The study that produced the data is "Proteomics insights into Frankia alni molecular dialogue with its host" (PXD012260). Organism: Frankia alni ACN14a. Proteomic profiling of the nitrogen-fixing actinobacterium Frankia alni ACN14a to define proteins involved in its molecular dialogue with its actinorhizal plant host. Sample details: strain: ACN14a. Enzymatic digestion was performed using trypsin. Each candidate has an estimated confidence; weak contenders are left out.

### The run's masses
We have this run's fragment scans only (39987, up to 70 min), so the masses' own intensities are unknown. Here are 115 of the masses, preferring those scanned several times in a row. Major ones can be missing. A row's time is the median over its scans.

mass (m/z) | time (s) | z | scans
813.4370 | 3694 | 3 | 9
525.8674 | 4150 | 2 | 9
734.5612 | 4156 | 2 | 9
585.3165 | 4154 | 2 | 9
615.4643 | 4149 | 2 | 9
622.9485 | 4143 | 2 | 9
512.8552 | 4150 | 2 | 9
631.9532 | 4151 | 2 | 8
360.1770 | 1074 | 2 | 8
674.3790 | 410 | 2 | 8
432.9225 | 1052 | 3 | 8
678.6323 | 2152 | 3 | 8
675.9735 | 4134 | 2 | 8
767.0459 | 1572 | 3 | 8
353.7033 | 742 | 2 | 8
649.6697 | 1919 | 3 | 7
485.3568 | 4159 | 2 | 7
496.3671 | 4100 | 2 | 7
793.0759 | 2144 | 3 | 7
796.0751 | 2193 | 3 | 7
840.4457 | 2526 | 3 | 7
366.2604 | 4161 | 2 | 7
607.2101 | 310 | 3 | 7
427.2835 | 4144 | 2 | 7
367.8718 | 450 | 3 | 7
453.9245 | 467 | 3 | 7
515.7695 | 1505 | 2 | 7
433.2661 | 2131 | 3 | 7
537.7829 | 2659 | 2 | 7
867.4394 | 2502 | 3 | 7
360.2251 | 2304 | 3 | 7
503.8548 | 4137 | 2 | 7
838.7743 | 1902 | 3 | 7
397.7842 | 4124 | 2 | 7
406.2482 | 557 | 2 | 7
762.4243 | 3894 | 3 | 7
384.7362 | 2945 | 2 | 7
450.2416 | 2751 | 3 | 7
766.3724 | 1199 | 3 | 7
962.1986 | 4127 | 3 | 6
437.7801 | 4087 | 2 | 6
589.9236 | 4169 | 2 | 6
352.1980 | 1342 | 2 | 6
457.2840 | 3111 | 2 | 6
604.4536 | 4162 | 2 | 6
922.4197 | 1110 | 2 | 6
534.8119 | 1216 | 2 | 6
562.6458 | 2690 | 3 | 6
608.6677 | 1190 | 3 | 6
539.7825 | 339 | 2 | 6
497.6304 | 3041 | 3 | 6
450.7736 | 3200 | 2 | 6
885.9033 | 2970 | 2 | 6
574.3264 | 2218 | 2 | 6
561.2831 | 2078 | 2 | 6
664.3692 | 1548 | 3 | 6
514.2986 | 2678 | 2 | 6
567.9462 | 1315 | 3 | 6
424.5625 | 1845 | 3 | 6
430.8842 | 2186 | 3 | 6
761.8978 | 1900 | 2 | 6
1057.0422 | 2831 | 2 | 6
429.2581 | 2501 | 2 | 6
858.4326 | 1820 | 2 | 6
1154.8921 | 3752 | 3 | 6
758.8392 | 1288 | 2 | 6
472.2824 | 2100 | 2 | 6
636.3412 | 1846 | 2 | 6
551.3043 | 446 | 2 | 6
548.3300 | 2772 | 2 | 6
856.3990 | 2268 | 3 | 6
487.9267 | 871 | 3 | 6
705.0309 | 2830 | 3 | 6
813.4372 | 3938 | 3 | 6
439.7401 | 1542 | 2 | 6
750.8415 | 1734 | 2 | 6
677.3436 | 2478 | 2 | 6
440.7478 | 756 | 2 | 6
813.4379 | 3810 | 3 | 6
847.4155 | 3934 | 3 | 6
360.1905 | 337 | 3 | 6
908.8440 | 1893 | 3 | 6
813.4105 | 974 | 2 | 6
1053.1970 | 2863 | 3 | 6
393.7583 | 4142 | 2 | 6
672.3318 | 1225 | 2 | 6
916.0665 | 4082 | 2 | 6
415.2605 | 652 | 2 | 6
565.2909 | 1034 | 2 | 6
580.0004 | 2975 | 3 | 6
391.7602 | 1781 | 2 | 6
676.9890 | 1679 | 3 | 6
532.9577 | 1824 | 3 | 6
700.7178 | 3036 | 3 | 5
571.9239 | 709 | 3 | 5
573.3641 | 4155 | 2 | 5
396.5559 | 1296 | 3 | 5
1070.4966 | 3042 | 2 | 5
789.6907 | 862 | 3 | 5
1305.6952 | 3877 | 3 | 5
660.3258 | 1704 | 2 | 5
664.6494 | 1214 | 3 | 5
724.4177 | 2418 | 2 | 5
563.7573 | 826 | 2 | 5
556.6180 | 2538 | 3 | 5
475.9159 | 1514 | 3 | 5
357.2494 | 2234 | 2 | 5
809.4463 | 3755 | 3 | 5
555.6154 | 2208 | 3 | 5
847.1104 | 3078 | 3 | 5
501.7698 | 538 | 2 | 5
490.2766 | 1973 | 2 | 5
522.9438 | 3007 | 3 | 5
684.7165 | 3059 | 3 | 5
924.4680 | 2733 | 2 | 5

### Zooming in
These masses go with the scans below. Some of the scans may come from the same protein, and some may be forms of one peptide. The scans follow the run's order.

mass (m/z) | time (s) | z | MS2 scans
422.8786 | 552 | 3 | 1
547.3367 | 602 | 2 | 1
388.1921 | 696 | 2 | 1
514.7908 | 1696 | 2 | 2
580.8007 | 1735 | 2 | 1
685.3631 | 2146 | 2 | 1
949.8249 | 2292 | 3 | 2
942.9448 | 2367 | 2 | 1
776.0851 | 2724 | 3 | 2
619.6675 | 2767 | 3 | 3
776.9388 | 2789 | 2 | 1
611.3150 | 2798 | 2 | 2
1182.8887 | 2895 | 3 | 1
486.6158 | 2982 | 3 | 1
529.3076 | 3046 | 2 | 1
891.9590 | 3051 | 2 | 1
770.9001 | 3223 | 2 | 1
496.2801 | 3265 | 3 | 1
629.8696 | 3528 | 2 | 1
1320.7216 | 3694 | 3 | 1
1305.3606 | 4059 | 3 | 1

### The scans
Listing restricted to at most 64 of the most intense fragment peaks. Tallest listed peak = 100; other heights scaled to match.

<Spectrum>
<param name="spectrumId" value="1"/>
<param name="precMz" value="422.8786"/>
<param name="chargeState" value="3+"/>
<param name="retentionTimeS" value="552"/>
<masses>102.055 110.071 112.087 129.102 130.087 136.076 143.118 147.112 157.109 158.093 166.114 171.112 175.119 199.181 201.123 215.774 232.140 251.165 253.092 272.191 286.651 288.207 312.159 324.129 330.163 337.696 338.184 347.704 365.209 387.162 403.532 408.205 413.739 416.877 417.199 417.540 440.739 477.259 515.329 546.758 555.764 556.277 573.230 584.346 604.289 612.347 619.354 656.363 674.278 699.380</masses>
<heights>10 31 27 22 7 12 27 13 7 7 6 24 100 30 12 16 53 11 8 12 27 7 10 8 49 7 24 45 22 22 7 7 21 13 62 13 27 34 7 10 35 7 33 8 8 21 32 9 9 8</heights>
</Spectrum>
Candidate: RDDGETVYRR
Probability correct: 99%
Runners-up: n/a
From: Metal uptake regulation protein (FRAAL0074, Q0RUI3)
Assignments:
102.055: imm. E
112.087: imm. R-NH3
136.076: imm. Y
157.109: y(1)-H2O
158.093: y(1)-NH3
166.114: y(2)++
175.119: y(1)
201.123: internal TV
347.704: y(5)++
387.162: b(3)
416.877: p-H2O+++
417.199: p-NH3+++
440.739: y(7)++
477.259: y(3)-NH3
546.758: b(9)++
555.764: y(9)++
573.230: b(5)
674.278: b(6)

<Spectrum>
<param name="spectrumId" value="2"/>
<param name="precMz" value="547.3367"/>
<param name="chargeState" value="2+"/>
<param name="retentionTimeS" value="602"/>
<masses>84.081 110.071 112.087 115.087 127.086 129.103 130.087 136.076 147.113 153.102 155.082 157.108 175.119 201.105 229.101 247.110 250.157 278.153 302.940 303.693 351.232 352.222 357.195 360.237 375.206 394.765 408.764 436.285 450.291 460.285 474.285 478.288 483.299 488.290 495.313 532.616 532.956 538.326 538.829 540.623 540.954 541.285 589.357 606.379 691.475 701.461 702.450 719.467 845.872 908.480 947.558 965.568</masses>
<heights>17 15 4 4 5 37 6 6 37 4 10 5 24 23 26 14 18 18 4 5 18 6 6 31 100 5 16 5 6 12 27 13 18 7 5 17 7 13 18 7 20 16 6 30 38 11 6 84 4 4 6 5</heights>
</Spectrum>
Candidate: RAIHKLPMK
Probability correct: 99%
Runners-up: n/a
From: Large ribosomal subunit protein uL16 (rplP, Q0RRR4)
Assignments:
84.081: imm. K-NH3
110.071: imm. H
112.087: imm. R-NH3
129.103: y(1)-H2O
130.087: y(1)-NH3
147.113: y(1)
201.105: internal PM-CO
229.101: internal PM
278.153: y(2)
303.693: b(5)++
351.232: b(6)-H2O++
357.195: y(3)-H2O
360.237: b(6)++
375.206: y(3)
408.764: b(7)++
450.291: a(4)
474.285: b(8)++
478.288: b(4)
488.290: y(4)
538.326: p-H2O++
538.829: p-NH3++
589.357: b(5)-NH3
606.379: b(5)
691.475: a(6)
701.461: b(6)-H2O
719.467: b(6)
947.558: b(8)

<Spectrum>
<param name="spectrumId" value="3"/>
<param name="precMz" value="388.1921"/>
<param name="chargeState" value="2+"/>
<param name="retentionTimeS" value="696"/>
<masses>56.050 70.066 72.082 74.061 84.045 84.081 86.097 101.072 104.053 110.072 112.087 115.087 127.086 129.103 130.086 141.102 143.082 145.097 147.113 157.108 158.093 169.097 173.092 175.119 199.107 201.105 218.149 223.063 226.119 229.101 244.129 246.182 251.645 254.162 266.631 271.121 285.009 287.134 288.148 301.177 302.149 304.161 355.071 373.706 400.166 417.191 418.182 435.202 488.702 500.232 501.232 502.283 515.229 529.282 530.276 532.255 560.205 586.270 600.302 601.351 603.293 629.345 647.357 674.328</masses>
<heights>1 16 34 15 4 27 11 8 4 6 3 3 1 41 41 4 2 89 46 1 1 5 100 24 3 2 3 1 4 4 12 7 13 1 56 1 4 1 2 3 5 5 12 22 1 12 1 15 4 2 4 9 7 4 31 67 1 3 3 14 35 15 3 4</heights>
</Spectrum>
Candidate: TAAPMER
Probability correct: 99%
Runners-up: n/a
From: Uroporphyrin-III C-methyltransferase (hemD, Q0RS15)
Assignments:
70.066: imm. P
74.061: a(1)
84.045: imm. E-H2O
104.053: imm. M
112.087: imm. R-NH3
115.087: internal AA-CO
141.102: internal AP-CO
143.082: internal AA
145.097: a(2)
157.108: y(1)-H2O
158.093: y(1)-NH3
169.097: internal AP
173.092: b(2)
175.119: y(1)
201.105: internal PM-CO
226.119: b(3)-H2O
229.101: internal PM
244.129: b(3)
266.631: y(4)++
287.134: y(2)-NH3
302.149: y(5)++
304.161: y(2)
417.191: y(3)-H2O
435.202: y(3)
515.229: y(4)-NH3
532.255: y(4)
586.270: y(5)-NH3
603.293: y(5)
674.328: y(6)

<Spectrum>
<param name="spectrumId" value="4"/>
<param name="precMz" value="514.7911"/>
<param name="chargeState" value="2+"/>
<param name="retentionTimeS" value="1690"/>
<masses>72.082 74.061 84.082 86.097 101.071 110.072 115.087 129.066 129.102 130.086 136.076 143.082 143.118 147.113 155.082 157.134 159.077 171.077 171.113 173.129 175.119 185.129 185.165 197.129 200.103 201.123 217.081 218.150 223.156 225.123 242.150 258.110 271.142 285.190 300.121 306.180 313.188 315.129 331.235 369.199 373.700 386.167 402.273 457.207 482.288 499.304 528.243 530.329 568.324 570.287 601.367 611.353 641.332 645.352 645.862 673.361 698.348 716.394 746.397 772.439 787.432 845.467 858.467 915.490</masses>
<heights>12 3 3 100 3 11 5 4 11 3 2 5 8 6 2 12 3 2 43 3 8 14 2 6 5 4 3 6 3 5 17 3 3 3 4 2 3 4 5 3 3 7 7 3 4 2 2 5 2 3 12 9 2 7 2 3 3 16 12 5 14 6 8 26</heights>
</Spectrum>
Candidate: IGAADAQALAK
Probability correct: 99%
Runners-up: n/a
From: Uroporphyrin-III C-methyltransferase (hemD, Q0RS15)
Assignments:
84.082: imm. K-NH3
86.097: imm. L/I
101.071: imm. Q
115.087: internal AA-CO
129.066: internal GA
129.102: y(1)-H2O
130.086: y(1)-NH3
143.082: internal AA
143.118: a(2)
147.113: y(1)
157.134: internal AL-CO
171.113: b(2)
185.129: internal AL
200.103: internal AQ
201.123: y(2)-NH3
218.150: y(2)
242.150: b(3)
258.110: internal AAD
271.142: internal AQA
285.190: a(4)
313.188: b(4)
315.129: internal DAQ
331.235: y(3)
386.167: internal ADAQ
402.273: y(4)
530.329: y(5)
601.367: y(6)
698.348: b(8)
716.394: y(7)
787.432: y(8)
858.467: y(9)
915.490: y(10)

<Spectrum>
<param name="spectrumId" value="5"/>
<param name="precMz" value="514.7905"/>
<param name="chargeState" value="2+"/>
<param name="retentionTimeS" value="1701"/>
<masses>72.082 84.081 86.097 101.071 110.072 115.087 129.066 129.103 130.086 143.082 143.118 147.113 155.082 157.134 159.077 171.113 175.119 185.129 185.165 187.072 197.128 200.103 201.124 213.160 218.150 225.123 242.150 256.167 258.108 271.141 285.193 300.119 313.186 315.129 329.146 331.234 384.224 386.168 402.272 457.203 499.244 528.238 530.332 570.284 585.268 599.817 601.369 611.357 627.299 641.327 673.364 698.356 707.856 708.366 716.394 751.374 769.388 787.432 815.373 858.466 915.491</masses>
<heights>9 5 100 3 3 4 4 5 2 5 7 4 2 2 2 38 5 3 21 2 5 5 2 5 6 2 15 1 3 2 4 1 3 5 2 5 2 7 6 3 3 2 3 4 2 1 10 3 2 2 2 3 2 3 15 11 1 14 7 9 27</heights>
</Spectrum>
The same precursor as scan 4 and at about the same time. Shared peaks include that scan's y(3), y(4), y(5), y(6), y(7), y(8), y(9) and y(10).
Candidate: IGAADAQALAK
Probability correct: 99%
Runners-up: n/a
From: Uroporphyrin-III C-methyltransferase (hemD, Q0RS15)
Assignments:
84.081: imm. K-NH3
86.097: imm. L/I
101.071: imm. Q
115.087: internal AA-CO
129.066: internal GA
129.103: y(1)-H2O
130.086: y(1)-NH3
143.082: internal AA
143.118: a(2)
147.113: y(1)
157.134: internal AL-CO
159.077: internal AD-CO
171.113: b(2)
185.129: internal AL
187.072: internal AD
200.103: internal AQ
201.124: y(2)-NH3
218.150: y(2)
242.150: b(3)
256.167: internal ALA
258.108: internal AAD
271.141: internal AQA
285.193: a(4)
313.186: b(4)
315.129: internal DAQ
329.146: internal AADA
331.234: y(3)
384.224: internal AQAL
386.168: internal ADAQ
402.272: y(4)
530.332: y(5)
601.369: y(6)
716.394: y(7)
787.432: y(8)
858.466: y(9)
915.491: y(10)

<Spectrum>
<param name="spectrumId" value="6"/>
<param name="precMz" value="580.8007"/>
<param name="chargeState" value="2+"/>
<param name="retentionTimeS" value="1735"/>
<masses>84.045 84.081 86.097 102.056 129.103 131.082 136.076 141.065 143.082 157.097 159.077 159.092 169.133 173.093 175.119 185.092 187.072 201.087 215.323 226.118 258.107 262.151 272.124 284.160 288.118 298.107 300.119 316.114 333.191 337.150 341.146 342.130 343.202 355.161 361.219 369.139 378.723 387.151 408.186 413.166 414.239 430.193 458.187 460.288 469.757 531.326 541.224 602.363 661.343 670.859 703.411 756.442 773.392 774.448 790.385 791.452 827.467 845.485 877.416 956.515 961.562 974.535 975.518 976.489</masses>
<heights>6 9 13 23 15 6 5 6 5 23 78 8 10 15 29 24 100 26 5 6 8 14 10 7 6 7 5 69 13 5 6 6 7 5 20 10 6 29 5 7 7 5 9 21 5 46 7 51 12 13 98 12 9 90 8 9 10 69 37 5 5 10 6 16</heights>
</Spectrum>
Candidate: DAEAATAAVVSR
Probability correct: 99%
Runners-up: n/a
From: Uroporphyrin-III C-methyltransferase (hemD, Q0RS15)
Assignments:
84.045: imm. E-H2O
102.056: imm. E
143.082: internal AA
159.077: a(2)
173.093: internal AT
175.119: y(1)
187.072: b(2)
201.087: internal AE
262.151: y(2)
272.124: internal AEA
288.118: a(3)
298.107: b(3)-H2O
316.114: b(3)
343.202: y(7)-H2O++
361.219: y(3)
369.139: b(4)-H2O
378.723: y(8)-H2O++
387.151: b(4)
414.239: y(9)-H2O++
430.193: a(5)
458.187: b(5)
460.288: y(4)
531.326: y(5)
541.224: b(6)-H2O
602.363: y(6)
703.411: y(7)
756.442: y(8)-H2O
774.448: y(8)
827.467: y(9)-H2O
845.485: y(9)
956.515: y(10)-H2O
974.535: y(10)
Likely interfering peptide: SPVSETAWQR/2 at m/z 580.79, with b(2) 185.092, b(3) 284.160, y(5) 661.343, y(6) 790.385, y(7) 877.416, y(8) 976.489

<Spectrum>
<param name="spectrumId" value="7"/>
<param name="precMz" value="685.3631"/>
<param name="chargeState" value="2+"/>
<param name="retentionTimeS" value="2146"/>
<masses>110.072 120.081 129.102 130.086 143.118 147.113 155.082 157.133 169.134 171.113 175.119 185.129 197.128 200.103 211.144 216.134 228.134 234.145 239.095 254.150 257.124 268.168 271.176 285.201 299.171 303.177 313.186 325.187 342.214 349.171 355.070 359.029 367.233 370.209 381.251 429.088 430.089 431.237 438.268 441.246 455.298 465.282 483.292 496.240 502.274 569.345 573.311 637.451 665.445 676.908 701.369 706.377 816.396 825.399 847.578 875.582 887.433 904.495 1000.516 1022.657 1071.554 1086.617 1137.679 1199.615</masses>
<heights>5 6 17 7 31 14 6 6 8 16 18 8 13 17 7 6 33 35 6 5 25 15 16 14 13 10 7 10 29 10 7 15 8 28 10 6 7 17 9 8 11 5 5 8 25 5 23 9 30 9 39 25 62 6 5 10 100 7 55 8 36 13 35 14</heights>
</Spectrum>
Candidate: GIGAALADQAAGAGAR
Probability correct: 99%
Runners-up: n/a
From: Oxidoreductase (FRAAL2915, Q0RLP5)
Assignments:
143.118: a(2)
157.133: internal AL-CO
171.113: b(2)
175.119: y(1)
185.129: internal AL
200.103: internal QA
228.134: b(3)
257.124: internal AGAG
271.176: a(4)
299.171: b(4)
303.177: y(3)
313.186: internal IGAA
342.214: a(5)
370.209: b(5)
431.237: y(5)
455.298: a(6)
465.282: b(6)-H2O
483.292: b(6)
502.274: y(6)
573.311: y(7)
701.369: y(8)
816.396: y(9)
887.433: y(10)
1000.516: y(11)
1071.554: y(12)
1199.615: y(14)
Likely interfering peptide: KRPALVPLFDSK/2 at m/z 685.91, with y(1) 147.113, y(2) 234.145, b(2) 285.201, y(3) 349.171, y(4) 496.240, b(6) 665.445, y(6) 706.377, b(8) 875.582, b(9) 1022.657, y(10) 1086.617, b(10) 1137.679

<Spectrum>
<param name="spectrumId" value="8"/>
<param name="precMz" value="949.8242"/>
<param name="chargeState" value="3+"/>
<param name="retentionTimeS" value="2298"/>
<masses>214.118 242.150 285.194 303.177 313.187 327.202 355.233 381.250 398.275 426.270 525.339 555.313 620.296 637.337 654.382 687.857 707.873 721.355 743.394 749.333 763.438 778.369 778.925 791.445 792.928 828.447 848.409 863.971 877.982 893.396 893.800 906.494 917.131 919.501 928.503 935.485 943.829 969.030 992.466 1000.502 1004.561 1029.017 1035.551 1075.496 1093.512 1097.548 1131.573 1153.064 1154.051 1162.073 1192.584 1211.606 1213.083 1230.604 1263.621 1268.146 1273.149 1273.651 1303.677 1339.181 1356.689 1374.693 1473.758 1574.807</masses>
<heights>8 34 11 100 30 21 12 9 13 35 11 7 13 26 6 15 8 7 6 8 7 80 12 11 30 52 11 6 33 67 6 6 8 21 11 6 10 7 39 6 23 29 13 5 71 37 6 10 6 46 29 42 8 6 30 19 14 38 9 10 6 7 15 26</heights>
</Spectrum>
Candidate: VAAALVEHGRPGDTPIAVTVDGTTTDQR
Probability correct: 99%
Runners-up: n/a
From: Uroporphyrin-III C-methyltransferase (hemD, Q0RS15)
Assignments:
214.118: internal AAA
242.150: b(3)
285.194: a(4)
303.177: y(2)
313.187: b(4)
327.202: internal AAAL
355.233: internal AALV
381.250: internal PIAV
398.275: a(5)
426.270: b(5)
525.339: b(6)
620.296: y(5)
637.337: b(13)++
654.382: b(7)
687.857: b(14)++
721.355: y(6)
778.369: y(7)
791.445: b(8)
792.928: b(16)++
828.447: b(17)++
877.982: b(18)++
893.396: y(8)
919.501: b(19)-H2O++
928.503: b(19)++
943.829: p-H2O+++
969.030: b(20)-H2O++
992.466: y(9)
1000.502: y(19)++
1004.561: b(10)
1029.017: y(20)++
1035.551: b(21)++
1075.496: y(10)-H2O
1093.512: y(10)
1097.548: y(21)++
1153.064: y(22)-H2O++
1162.073: y(22)++
1192.584: y(11)
1211.606: y(23)++
1263.621: y(12)
1268.146: y(24)++
1273.149: b(26)++
1273.651: b(13)
1303.677: y(25)++
1339.181: y(26)++
1356.689: b(14)-H2O
1473.758: y(14)
1574.807: y(15)

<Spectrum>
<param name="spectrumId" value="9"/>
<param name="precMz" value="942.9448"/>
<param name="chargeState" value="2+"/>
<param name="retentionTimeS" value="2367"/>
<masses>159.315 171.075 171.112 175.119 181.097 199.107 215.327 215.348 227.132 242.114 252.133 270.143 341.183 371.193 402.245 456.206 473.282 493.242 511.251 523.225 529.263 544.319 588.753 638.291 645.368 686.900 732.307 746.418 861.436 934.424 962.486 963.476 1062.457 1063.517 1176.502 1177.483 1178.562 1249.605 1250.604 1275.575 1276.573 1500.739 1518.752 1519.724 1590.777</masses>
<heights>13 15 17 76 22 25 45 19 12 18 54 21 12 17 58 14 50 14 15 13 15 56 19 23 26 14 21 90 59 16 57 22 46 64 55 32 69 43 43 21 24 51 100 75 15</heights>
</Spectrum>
Candidate: no reliable match

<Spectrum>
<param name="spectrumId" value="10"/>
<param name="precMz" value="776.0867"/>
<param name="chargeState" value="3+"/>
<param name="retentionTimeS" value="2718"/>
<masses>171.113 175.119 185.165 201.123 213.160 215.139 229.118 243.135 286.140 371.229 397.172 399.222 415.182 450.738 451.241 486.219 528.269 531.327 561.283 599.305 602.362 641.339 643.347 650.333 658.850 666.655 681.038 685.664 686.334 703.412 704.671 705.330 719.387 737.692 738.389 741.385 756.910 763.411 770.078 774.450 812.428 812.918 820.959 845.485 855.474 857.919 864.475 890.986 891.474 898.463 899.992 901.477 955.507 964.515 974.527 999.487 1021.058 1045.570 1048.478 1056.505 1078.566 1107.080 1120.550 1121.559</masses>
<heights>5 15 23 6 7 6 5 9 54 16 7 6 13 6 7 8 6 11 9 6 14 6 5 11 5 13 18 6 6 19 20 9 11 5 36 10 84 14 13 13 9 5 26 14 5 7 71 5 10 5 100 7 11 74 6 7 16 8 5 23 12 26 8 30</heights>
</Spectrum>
Against scan 6, the neutral mass is about 1165.65 Da heavier. Shared peaks include scan 6's y(1), y(5), y(6), y(7), y(8), y(9) and y(10).
Candidate: IGDLEASKPVRDAEAATAAVVSR
Probability correct: 99%
Runners-up: n/a
From: Uroporphyrin-III C-methyltransferase (hemD, Q0RS15)
Assignments:
171.113: b(2)
175.119: y(1)
201.123: internal DL-CO
215.139: internal LE-CO
229.118: internal DL
243.135: internal LE
286.140: b(3)
371.229: a(4)
399.222: b(4)
415.182: internal GDLE
528.269: b(5)
531.327: y(5)
599.305: b(6)
602.362: y(6)
641.339: b(12)++
650.333: y(13)-NH3++
658.850: y(13)++
681.038: y(20)+++
686.334: b(7)
703.412: y(7)
719.387: y(21)+++
738.389: y(22)+++
741.385: b(14)++
756.910: y(15)++
770.078: p-H2O+++
774.450: y(8)
812.428: b(16)++
820.959: y(16)++
845.485: y(9)
855.474: y(17)-H2O++
864.475: y(17)++
890.986: y(18)-H2O++
891.474: y(18)-NH3++
898.463: b(18)++
899.992: y(18)++
955.507: y(19)-H2O++
964.515: y(19)++
974.527: y(10)
1021.058: y(20)++
1045.570: y(11)
1078.566: y(21)++
1107.080: y(22)++

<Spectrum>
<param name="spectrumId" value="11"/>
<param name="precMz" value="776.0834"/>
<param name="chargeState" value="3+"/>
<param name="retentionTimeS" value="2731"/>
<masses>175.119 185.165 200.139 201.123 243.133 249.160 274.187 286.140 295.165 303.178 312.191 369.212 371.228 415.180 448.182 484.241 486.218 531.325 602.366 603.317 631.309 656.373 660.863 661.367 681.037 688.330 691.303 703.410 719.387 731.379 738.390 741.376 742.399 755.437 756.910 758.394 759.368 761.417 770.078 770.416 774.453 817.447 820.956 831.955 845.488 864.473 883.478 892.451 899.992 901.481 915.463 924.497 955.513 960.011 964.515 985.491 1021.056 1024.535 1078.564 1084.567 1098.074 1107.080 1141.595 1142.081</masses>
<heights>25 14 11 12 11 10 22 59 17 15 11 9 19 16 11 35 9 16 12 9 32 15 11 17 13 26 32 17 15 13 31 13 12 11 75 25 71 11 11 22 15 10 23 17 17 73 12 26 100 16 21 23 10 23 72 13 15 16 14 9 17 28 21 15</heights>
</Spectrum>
The same precursor as scan 10 and at about the same time. Shared peaks include that scan's y(18)++, y(19)++, y(20)++, y(20)+++, y(21)++, y(21)+++, y(22)++ and y(22)+++.
Candidate: IGDLEASKPVRDAEAATAAVVSR
Probability correct: 99%
Runners-up: n/a
From: Uroporphyrin-III C-methyltransferase (hemD, Q0RS15)
Assignments:
175.119: y(1)
243.133: internal LE
286.140: b(3)
415.180: internal GDLE
531.325: y(5)
602.366: y(6)
681.037: y(20)+++
703.410: y(7)
719.387: y(21)+++
738.390: y(22)+++
741.376: b(14)++
756.910: y(15)++
770.078: p-H2O+++
770.416: p-H2O+++ isotope
774.453: y(8)
820.956: y(16)++
845.488: y(9)
864.473: y(17)++
899.992: y(18)++
955.513: y(19)-H2O++
964.515: y(19)++
1021.056: y(20)++
1024.535: b(21)-NH3++
1078.564: y(21)++
1098.074: y(22)-H2O++
1107.080: y(22)++

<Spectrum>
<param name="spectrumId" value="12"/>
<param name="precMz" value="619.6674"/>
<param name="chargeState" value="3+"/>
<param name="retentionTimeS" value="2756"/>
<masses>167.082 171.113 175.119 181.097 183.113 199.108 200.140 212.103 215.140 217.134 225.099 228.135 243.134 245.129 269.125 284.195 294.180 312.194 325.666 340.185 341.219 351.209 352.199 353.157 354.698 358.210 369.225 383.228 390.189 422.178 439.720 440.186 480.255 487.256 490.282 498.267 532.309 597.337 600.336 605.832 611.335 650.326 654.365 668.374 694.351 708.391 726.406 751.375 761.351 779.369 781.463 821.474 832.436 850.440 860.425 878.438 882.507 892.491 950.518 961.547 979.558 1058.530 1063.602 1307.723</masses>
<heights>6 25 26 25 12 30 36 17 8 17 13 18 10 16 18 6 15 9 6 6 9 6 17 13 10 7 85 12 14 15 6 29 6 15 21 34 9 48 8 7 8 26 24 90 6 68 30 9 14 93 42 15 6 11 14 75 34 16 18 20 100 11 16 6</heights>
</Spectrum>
Candidate: SHGASPLEVPTIAVEPPR
Probability correct: 99%
Runners-up: n/a
From: Uroporphyrin-III C-methyltransferase (hemD, Q0RS15)
Assignments:
171.113: internal AV
175.119: y(1)
181.097: internal PT-H2O
199.108: internal PT
215.140: internal TI
225.099: b(2)
243.134: internal LE
269.125: b(6)++
284.195: internal IAV
294.180: internal PTI-H2O
312.194: internal PTI
325.666: b(7)++
340.185: internal PLE
352.199: y(3)-NH3
353.157: b(4)
369.225: y(3)
383.228: internal PTIA
390.189: b(8)++
422.178: b(5)-H2O
439.720: b(9)++
440.186: b(5)
480.255: y(4)-H2O
490.282: y(9)++
498.267: y(4)
597.337: y(5)
650.326: b(7)
668.374: y(6)
751.375: a(8)
779.369: b(8)
781.463: y(7)
850.440: a(9)
860.425: b(9)-H2O
878.438: b(9)
882.507: y(8)
961.547: y(9)-H2O
979.558: y(9)
1058.530: b(11)-H2O

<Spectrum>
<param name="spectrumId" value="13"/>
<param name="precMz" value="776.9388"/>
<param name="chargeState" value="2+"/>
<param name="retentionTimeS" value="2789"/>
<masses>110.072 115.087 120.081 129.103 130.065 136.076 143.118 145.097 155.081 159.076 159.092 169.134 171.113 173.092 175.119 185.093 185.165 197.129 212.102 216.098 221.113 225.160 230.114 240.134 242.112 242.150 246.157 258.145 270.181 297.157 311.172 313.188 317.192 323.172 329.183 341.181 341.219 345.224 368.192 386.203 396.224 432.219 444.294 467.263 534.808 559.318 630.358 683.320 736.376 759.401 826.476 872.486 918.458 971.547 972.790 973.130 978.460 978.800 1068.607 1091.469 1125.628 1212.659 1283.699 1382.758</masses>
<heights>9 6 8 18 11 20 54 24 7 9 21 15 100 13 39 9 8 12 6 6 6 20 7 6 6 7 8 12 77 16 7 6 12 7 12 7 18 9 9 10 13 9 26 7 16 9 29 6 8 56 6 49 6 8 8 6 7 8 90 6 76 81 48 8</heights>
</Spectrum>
Candidate: AVVASGPVLEADVVAR
Probability correct: 99%
Runners-up: n/a
From: Oxidoreductase (FRAAL2915, Q0RLP5)
Assignments:
143.118: a(2)
155.081: internal GP
159.076: internal AS
169.134: internal PV-CO
171.113: b(2)
175.119: y(1)
197.129: internal PV
216.098: internal ASG
240.134: internal VAS-H2O
242.112: internal SGP
246.157: y(2)
258.145: internal VAS
270.181: b(3)
341.181: internal SGPV
341.219: b(4)
345.224: y(3)
444.294: y(4)
467.263: b(6)-H2O
534.808: y(10)++
559.318: y(5)
630.358: y(6)
759.401: y(7)
872.486: y(8)
971.547: y(9)
1068.607: y(10)
1125.628: y(11)
1212.659: y(12)
1283.699: y(13)
1382.758: y(14)

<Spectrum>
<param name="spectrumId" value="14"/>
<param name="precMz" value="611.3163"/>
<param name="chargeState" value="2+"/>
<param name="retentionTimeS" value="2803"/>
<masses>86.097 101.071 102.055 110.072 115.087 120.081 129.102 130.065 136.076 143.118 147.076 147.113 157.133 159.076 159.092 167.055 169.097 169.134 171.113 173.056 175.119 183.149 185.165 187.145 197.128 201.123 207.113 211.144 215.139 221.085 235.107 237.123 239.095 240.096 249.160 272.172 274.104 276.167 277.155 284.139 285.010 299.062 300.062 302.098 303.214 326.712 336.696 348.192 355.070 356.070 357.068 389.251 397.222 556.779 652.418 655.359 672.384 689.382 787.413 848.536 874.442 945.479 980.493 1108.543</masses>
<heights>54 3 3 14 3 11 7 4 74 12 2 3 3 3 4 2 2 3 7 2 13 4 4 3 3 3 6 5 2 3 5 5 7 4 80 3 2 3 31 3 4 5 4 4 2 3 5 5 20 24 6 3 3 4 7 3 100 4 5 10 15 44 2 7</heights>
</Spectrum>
Candidate: LYASDPWLTR
Probability correct: 99%
Runners-up: n/a
From: Uroporphyrin-III C-methyltransferase (hemD, Q0RS15)
Assignments:
86.097: imm. L/I
136.076: imm. Y
159.076: internal AS
159.092: imm. W
175.119: y(1)
187.145: internal LT-CO
197.128: internal LT-H2O
207.113: internal YA-CO
215.139: internal LT
235.107: internal YA
249.160: a(2)
274.104: internal ASD
276.167: y(2)
277.155: b(2)
284.139: internal PW
336.696: y(5)++
348.192: b(3)
389.251: y(3)
397.222: internal PWL
655.359: y(5)-NH3
672.384: y(5)
787.413: y(6)
874.442: y(7)
945.479: y(8)
1108.543: y(9)

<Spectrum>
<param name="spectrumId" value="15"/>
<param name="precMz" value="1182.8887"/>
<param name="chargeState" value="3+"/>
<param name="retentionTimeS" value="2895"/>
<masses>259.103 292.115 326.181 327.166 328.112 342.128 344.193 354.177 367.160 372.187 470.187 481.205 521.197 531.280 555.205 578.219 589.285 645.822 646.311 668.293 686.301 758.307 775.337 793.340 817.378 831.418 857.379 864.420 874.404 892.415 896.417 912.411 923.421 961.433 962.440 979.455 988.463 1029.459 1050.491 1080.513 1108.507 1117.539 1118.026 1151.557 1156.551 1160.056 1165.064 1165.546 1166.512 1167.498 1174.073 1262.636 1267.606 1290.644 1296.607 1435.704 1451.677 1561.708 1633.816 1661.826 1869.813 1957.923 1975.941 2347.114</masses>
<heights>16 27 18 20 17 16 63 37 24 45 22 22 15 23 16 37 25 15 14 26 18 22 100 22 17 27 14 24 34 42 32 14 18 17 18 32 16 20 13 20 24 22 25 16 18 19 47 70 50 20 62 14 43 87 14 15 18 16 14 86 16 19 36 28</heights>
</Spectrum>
Candidate: none found

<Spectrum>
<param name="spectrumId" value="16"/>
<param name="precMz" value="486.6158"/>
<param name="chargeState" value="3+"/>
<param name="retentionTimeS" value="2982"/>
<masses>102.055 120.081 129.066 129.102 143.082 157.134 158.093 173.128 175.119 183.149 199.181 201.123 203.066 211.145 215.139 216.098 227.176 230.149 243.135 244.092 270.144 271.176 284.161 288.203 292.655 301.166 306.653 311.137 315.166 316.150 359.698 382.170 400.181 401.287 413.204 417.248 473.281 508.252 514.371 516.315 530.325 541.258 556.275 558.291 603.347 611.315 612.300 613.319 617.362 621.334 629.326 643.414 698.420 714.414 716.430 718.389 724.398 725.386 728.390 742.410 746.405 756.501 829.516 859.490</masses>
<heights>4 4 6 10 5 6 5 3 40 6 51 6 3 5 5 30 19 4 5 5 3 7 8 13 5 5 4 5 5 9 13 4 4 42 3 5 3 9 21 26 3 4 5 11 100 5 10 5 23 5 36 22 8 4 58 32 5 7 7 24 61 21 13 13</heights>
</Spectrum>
Candidate: TKEQAAILSDLLR
Probability correct: 98%
Runners-up: n/a
From: Uroporphyrin-III C-methyltransferase (hemD, Q0RS15)
Assignments:
102.055: imm. E
143.082: internal AA
158.093: y(1)-NH3
173.128: internal LS-CO
175.119: y(1)
199.181: internal IL-CO
201.123: internal LS
203.066: internal SD
227.176: internal IL
230.149: b(2)
271.176: y(2)-NH3
288.203: y(2)
306.653: b(6)-NH3++
315.166: b(6)++
316.150: internal LSD
400.181: internal EQAA
401.287: y(3)
516.315: y(4)
541.258: b(5)-NH3
558.291: b(5)
603.347: y(5)
611.315: b(6)-H2O
612.300: b(6)-NH3
629.326: b(6)
698.420: y(6)-H2O
714.414: a(7)
716.430: y(6)
724.398: b(7)-H2O
725.386: b(7)-NH3
742.410: b(7)
829.516: y(7)

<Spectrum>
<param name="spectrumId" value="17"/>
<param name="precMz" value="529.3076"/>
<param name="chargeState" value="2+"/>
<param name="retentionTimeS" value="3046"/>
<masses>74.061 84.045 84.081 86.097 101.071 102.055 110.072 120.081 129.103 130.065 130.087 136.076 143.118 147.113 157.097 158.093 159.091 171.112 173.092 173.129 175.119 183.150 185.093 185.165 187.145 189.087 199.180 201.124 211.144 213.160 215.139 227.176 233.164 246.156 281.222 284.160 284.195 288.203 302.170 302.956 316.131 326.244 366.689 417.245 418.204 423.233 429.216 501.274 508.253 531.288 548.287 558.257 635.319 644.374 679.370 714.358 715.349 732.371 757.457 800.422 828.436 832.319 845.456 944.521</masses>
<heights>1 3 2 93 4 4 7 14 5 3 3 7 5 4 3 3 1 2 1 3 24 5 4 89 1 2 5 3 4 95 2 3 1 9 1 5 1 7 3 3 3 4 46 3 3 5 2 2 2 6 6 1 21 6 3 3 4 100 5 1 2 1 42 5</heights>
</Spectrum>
Candidate: IVLPSMLER
Probability correct: 99%
Runners-up: n/a
From: Oxidoreductase (FRAAL2915, Q0RLP5)
Assignments:
84.045: imm. E-H2O
86.097: imm. L/I
102.055: imm. E
157.097: internal PS-CO
158.093: y(1)-NH3
175.119: y(1)
183.150: internal LP-CO
185.093: internal PS
185.165: a(2)
211.144: internal LP
213.160: b(2)
316.131: internal PSM
326.244: b(3)
366.689: y(6)++
417.245: y(3)
423.233: y(7)++
429.216: internal LPSM
548.287: y(4)
558.257: internal PSMLE
635.319: y(5)
714.358: y(6)-H2O
715.349: y(6)-NH3
732.371: y(6)
828.436: y(7)-NH3
845.456: y(7)
944.521: y(8)
Likely interfering peptide: TSLLILGDAR/2 at m/z 529.81, with b(2) 189.087, y(2) 246.156, b(3) 302.170, y(4) 418.204, y(5) 531.288, y(6) 644.374, y(7) 757.457

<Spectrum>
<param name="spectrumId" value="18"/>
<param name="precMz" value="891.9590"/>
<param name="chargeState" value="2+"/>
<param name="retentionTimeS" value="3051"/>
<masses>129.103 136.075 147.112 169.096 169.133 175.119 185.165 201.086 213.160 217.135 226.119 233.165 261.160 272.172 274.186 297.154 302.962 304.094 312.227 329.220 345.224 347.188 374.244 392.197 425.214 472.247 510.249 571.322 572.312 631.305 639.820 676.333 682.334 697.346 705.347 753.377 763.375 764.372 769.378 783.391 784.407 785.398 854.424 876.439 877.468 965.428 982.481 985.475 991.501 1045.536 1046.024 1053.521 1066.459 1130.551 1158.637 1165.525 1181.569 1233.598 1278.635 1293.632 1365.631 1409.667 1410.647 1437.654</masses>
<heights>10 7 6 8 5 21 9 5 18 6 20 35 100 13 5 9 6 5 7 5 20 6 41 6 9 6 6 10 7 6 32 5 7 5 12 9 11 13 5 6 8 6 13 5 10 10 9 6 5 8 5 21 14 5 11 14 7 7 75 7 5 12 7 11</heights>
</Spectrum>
Candidate: FLIMPQAQTATAYAEK
Probability correct: 99%
Runners-up: n/a
From: Oxidoreductase (FRAAL2915, Q0RLP5)
Assignments:
129.103: y(1)-H2O
136.075: imm. Y
147.112: y(1)
201.086: internal AE
226.119: internal PQ
233.165: a(2)
261.160: b(2)
297.154: internal PQA
347.188: y(3)
374.244: b(3)
425.214: internal PQAQ
510.249: y(4)
631.305: y(12)-NH3++
639.820: y(12)++
682.334: y(6)
705.347: y(13)++
753.377: y(7)
784.407: b(7)-NH3
854.424: y(8)
982.481: y(9)
1053.521: y(10)
1181.569: y(11)
1278.635: y(12)
1409.667: y(13)

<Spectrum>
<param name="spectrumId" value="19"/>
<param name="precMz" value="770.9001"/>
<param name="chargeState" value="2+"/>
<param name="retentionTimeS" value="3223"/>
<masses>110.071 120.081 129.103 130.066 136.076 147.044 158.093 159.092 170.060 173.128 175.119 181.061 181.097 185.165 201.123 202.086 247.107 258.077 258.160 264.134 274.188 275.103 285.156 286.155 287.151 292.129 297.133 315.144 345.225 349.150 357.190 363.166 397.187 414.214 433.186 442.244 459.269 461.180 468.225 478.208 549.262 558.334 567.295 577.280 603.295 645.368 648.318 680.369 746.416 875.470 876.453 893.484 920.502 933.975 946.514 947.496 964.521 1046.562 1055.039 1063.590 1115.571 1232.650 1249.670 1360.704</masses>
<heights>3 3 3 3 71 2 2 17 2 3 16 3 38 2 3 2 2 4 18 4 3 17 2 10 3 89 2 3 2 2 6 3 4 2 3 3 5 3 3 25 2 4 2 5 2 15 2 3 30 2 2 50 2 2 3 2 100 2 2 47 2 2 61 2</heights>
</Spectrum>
Candidate: YQWVAFTSVNAVR
Probability correct: 99%
Runners-up: n/a
From: Uroporphyrin-III C-methyltransferase (hemD, Q0RS15)
Assignments:
120.081: imm. F
136.076: imm. Y
158.093: y(1)-NH3
159.092: imm. W
175.119: y(1)
258.160: internal WV-CO
264.134: a(2)
274.188: y(2)
275.103: b(2)-NH3
285.156: internal VNA
286.155: internal WV
287.151: internal QW-CO
292.129: b(2)
315.144: internal QW
345.225: y(3)
357.190: internal WVA
414.214: internal QWV
442.244: y(4)-NH3
459.269: y(4)
461.180: b(3)-NH3
478.208: b(3)
558.334: y(5)
577.280: b(4)
645.368: y(6)
648.318: b(5)
680.369: y(12)-H2O++
746.416: y(7)
875.470: y(8)-H2O
876.453: y(8)-NH3
893.484: y(8)
946.514: y(9)-H2O
947.496: y(9)-NH3
964.521: y(9)
1046.562: y(10)-NH3
1063.590: y(10)
1232.650: y(11)-NH3
1249.670: y(11)
1360.704: y(12)-NH3

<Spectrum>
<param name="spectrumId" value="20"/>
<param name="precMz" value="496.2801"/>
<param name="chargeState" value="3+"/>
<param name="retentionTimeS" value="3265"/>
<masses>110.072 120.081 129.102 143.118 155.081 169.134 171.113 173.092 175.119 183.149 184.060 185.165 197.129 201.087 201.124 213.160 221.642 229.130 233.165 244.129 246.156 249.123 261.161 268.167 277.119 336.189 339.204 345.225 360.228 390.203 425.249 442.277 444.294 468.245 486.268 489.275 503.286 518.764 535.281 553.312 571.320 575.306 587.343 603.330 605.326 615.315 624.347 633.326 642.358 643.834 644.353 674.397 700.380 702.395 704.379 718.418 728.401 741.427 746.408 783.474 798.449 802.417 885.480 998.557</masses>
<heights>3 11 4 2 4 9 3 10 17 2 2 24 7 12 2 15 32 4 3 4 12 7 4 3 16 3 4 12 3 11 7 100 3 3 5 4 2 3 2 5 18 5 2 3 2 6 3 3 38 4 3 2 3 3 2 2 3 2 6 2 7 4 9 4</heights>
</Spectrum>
Candidate: VLFELSGVAEPVAR
Probability correct: 99%
Runners-up: n/a
From: Large ribosomal subunit protein uL16 (rplP, Q0RRR4)
Assignments:
120.081: imm. F
143.118: internal VA-CO
169.134: internal PV-CO
171.113: internal VA
173.092: internal AE-CO
175.119: y(1)
185.165: a(2)
197.129: internal PV
201.087: internal AE
201.124: internal LS
213.160: b(2)
221.642: y(4)++
229.130: y(2)-NH3
233.165: internal LF-CO
244.129: internal SGV
246.156: y(2)
249.123: internal FE-CO
261.161: internal LF
268.167: internal PVA
277.119: internal FE
345.225: y(3)
360.228: b(3)
390.203: internal LFE
425.249: y(4)-NH3
442.277: y(4)
489.275: b(4)
503.286: internal LFEL
553.312: y(5)-H2O
571.320: y(5)
624.347: y(6)-H2O
642.358: y(6)
718.418: a(7)
728.401: b(7)-H2O
741.427: y(7)
746.408: b(7)
798.449: y(8)
885.480: y(9)
998.557: y(10)

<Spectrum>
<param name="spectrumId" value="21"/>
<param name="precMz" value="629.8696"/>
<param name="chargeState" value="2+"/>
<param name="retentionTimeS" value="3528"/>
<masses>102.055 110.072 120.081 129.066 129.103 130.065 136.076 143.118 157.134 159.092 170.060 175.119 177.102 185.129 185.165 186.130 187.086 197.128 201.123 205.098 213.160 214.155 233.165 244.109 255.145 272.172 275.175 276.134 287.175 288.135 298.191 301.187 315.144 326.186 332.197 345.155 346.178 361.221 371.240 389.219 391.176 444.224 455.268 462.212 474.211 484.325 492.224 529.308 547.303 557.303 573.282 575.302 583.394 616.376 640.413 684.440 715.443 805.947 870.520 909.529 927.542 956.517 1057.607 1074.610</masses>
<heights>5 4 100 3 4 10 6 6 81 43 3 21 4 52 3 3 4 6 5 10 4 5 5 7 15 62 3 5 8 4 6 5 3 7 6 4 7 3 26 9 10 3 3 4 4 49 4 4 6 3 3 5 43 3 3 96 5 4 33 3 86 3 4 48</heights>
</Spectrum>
Candidate: ALFGWTVLVPR
Probability correct: 99%
Runners-up: n/a
From: Uroporphyrin-III C-methyltransferase (hemD, Q0RS15)
Assignments:
120.081: imm. F
157.134: a(2)
159.092: imm. W
175.119: y(1)
177.102: internal FG-CO
185.129: b(2)
185.165: internal VL-CO
186.130: b(2) isotope
197.128: internal VP
201.123: internal TV
205.098: internal FG
213.160: internal VL
244.109: internal GW
255.145: y(2)-NH3
272.172: y(2)
288.135: internal WT
332.197: b(3)
345.155: internal GWT
361.221: a(4)
371.240: y(3)
389.219: b(4)
391.176: internal FGW
444.224: internal GWTV
455.268: y(8)-H2O++
484.325: y(4)
492.224: internal FGWT
547.303: a(5)
575.302: b(5)
583.394: y(5)
684.440: y(6)
870.520: y(7)
909.529: y(8)-H2O
927.542: y(8)
1074.610: y(9)

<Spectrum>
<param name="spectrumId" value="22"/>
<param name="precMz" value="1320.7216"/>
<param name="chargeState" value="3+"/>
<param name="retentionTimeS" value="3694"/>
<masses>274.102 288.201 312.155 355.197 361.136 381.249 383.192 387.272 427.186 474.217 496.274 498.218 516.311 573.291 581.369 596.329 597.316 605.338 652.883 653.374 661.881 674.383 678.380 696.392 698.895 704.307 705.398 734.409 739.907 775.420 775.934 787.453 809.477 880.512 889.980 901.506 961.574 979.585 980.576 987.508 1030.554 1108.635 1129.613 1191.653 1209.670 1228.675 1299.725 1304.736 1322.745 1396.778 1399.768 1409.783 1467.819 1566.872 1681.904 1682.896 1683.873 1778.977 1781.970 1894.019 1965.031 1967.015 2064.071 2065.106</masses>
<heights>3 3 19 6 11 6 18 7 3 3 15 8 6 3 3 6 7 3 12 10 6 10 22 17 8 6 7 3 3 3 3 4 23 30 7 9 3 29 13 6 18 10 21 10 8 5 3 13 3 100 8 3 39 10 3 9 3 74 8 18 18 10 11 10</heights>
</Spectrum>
Candidate: DPGLLTVLAVETLSSADLVVADPDVAPAVVENLSAEVLR as its M+2 isotope
Probability correct: 98%
Runners-up: n/a
From: Uroporphyrin-III C-methyltransferase (hemD, Q0RS15)
Assignments:
274.102: internal SAD
288.201: y(2)
312.155: internal PDV
355.197: a(4)
361.136: internal SSAD
381.249: internal PGLL
383.192: b(4)
387.272: y(3)
496.274: b(5)
516.311: y(4)
581.369: internal PGLLTV
597.316: b(6)
674.383: y(6)
678.380: b(7)-H2O
696.392: b(7)
698.895: y(13)++
734.409: y(14)++
775.420: y(15)-NH3++
787.453: y(7)
809.477: b(8)
880.512: b(9)
889.980: y(17)++
901.506: y(8)
961.574: b(10)-H2O
979.585: b(10)
1030.554: y(9)
1108.635: b(11)
1129.613: y(10)
1191.653: b(12)-H2O
1209.670: b(12)
1228.675: y(11)
1299.725: y(12)
1304.736: b(13)-H2O
1322.745: b(13)
1396.778: y(13)
1409.783: b(14)
1467.819: y(14)
1566.872: y(15)
1681.904: y(16)
1682.896: b(17)
1778.977: y(17)
1894.019: y(18)
1965.031: y(19)
2064.071: y(20)
2065.106: b(21)

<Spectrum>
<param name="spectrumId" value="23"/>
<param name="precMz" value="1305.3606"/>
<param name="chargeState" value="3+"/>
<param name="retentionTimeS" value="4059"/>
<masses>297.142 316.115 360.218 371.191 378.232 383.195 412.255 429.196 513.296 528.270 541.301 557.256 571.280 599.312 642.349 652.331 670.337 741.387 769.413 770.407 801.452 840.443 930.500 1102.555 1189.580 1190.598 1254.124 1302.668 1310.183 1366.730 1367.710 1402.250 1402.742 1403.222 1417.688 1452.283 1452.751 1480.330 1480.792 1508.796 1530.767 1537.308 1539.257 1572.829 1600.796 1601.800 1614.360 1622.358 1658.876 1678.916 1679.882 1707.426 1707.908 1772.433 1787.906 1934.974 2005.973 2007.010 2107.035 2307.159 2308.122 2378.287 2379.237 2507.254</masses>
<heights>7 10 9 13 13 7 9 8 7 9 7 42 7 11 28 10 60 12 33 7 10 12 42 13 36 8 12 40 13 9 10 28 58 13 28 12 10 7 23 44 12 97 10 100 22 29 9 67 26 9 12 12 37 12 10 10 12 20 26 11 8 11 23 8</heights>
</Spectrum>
Candidate: no peptide assigned

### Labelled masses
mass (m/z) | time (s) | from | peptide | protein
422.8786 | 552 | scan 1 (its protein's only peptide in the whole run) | RDDGETVYRR | Metal uptake regulation protein (Q0RUI3) (rests on one peptide)
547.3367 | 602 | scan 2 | RAIHKLPMK | rplP
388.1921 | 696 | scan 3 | TAAPMER | hemD
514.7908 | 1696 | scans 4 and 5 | IGAADAQALAK | hemD
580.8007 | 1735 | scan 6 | DAEAATAAVVSR | hemD
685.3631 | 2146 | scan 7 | GIGAALADQAAGAGAR | Oxidoreductase (Q0RLP5)
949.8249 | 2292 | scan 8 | VAAALVEHGRPGDTPIAVTVDGTTTDQR | hemD
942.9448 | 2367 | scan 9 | unlabelled | -
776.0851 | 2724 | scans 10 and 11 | IGDLEASKPVRDAEAATAAVVSR | hemD
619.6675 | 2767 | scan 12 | SHGASPLEVPTIAVEPPR | hemD
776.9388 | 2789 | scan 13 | AVVASGPVLEADVVAR | Oxidoreductase (Q0RLP5)
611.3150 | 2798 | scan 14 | LYASDPWLTR | hemD
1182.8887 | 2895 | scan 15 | unlabelled | -
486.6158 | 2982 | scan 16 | TKEQAAILSDLLR | hemD
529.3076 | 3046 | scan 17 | IVLPSMLER | Oxidoreductase (Q0RLP5)
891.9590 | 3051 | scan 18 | FLIMPQAQTATAYAEK | Oxidoreductase (Q0RLP5)
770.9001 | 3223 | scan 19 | YQWVAFTSVNAVR | hemD
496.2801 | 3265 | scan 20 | VLFELSGVAEPVAR | rplP
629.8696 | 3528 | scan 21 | ALFGWTVLVPR | hemD
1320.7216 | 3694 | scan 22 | DPGLLTVLAVETLSSADLVVADPDVAPAVVENLSAEVLR as its M+2 isotope | hemD
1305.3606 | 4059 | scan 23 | unlabelled | -

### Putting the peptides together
- Scans 2 and 20: 2 peptides of Large ribosomal subunit protein uL16 (rplP, Q0RRR4). These scans cover residues 102-115 and 120-128 of its 138 residues.
- Scans 3, 4, 5, 6, 8, 10, 11, 12, 14, 16, 19, 21 and 22: 11 peptides of Uroporphyrin-III C-methyltransferase (hemD, Q0RS15). These scans cover residues 22-83, 93-113, 251-278, 326-374 and 384-396 of its 606 residues.
- Scans 7, 13, 17 and 18: 4 peptides of Oxidoreductase (FRAAL2915, Q0RLP5). These scans cover residues 16-31, 123-131, 205-220 and 231-246 of its 266 residues.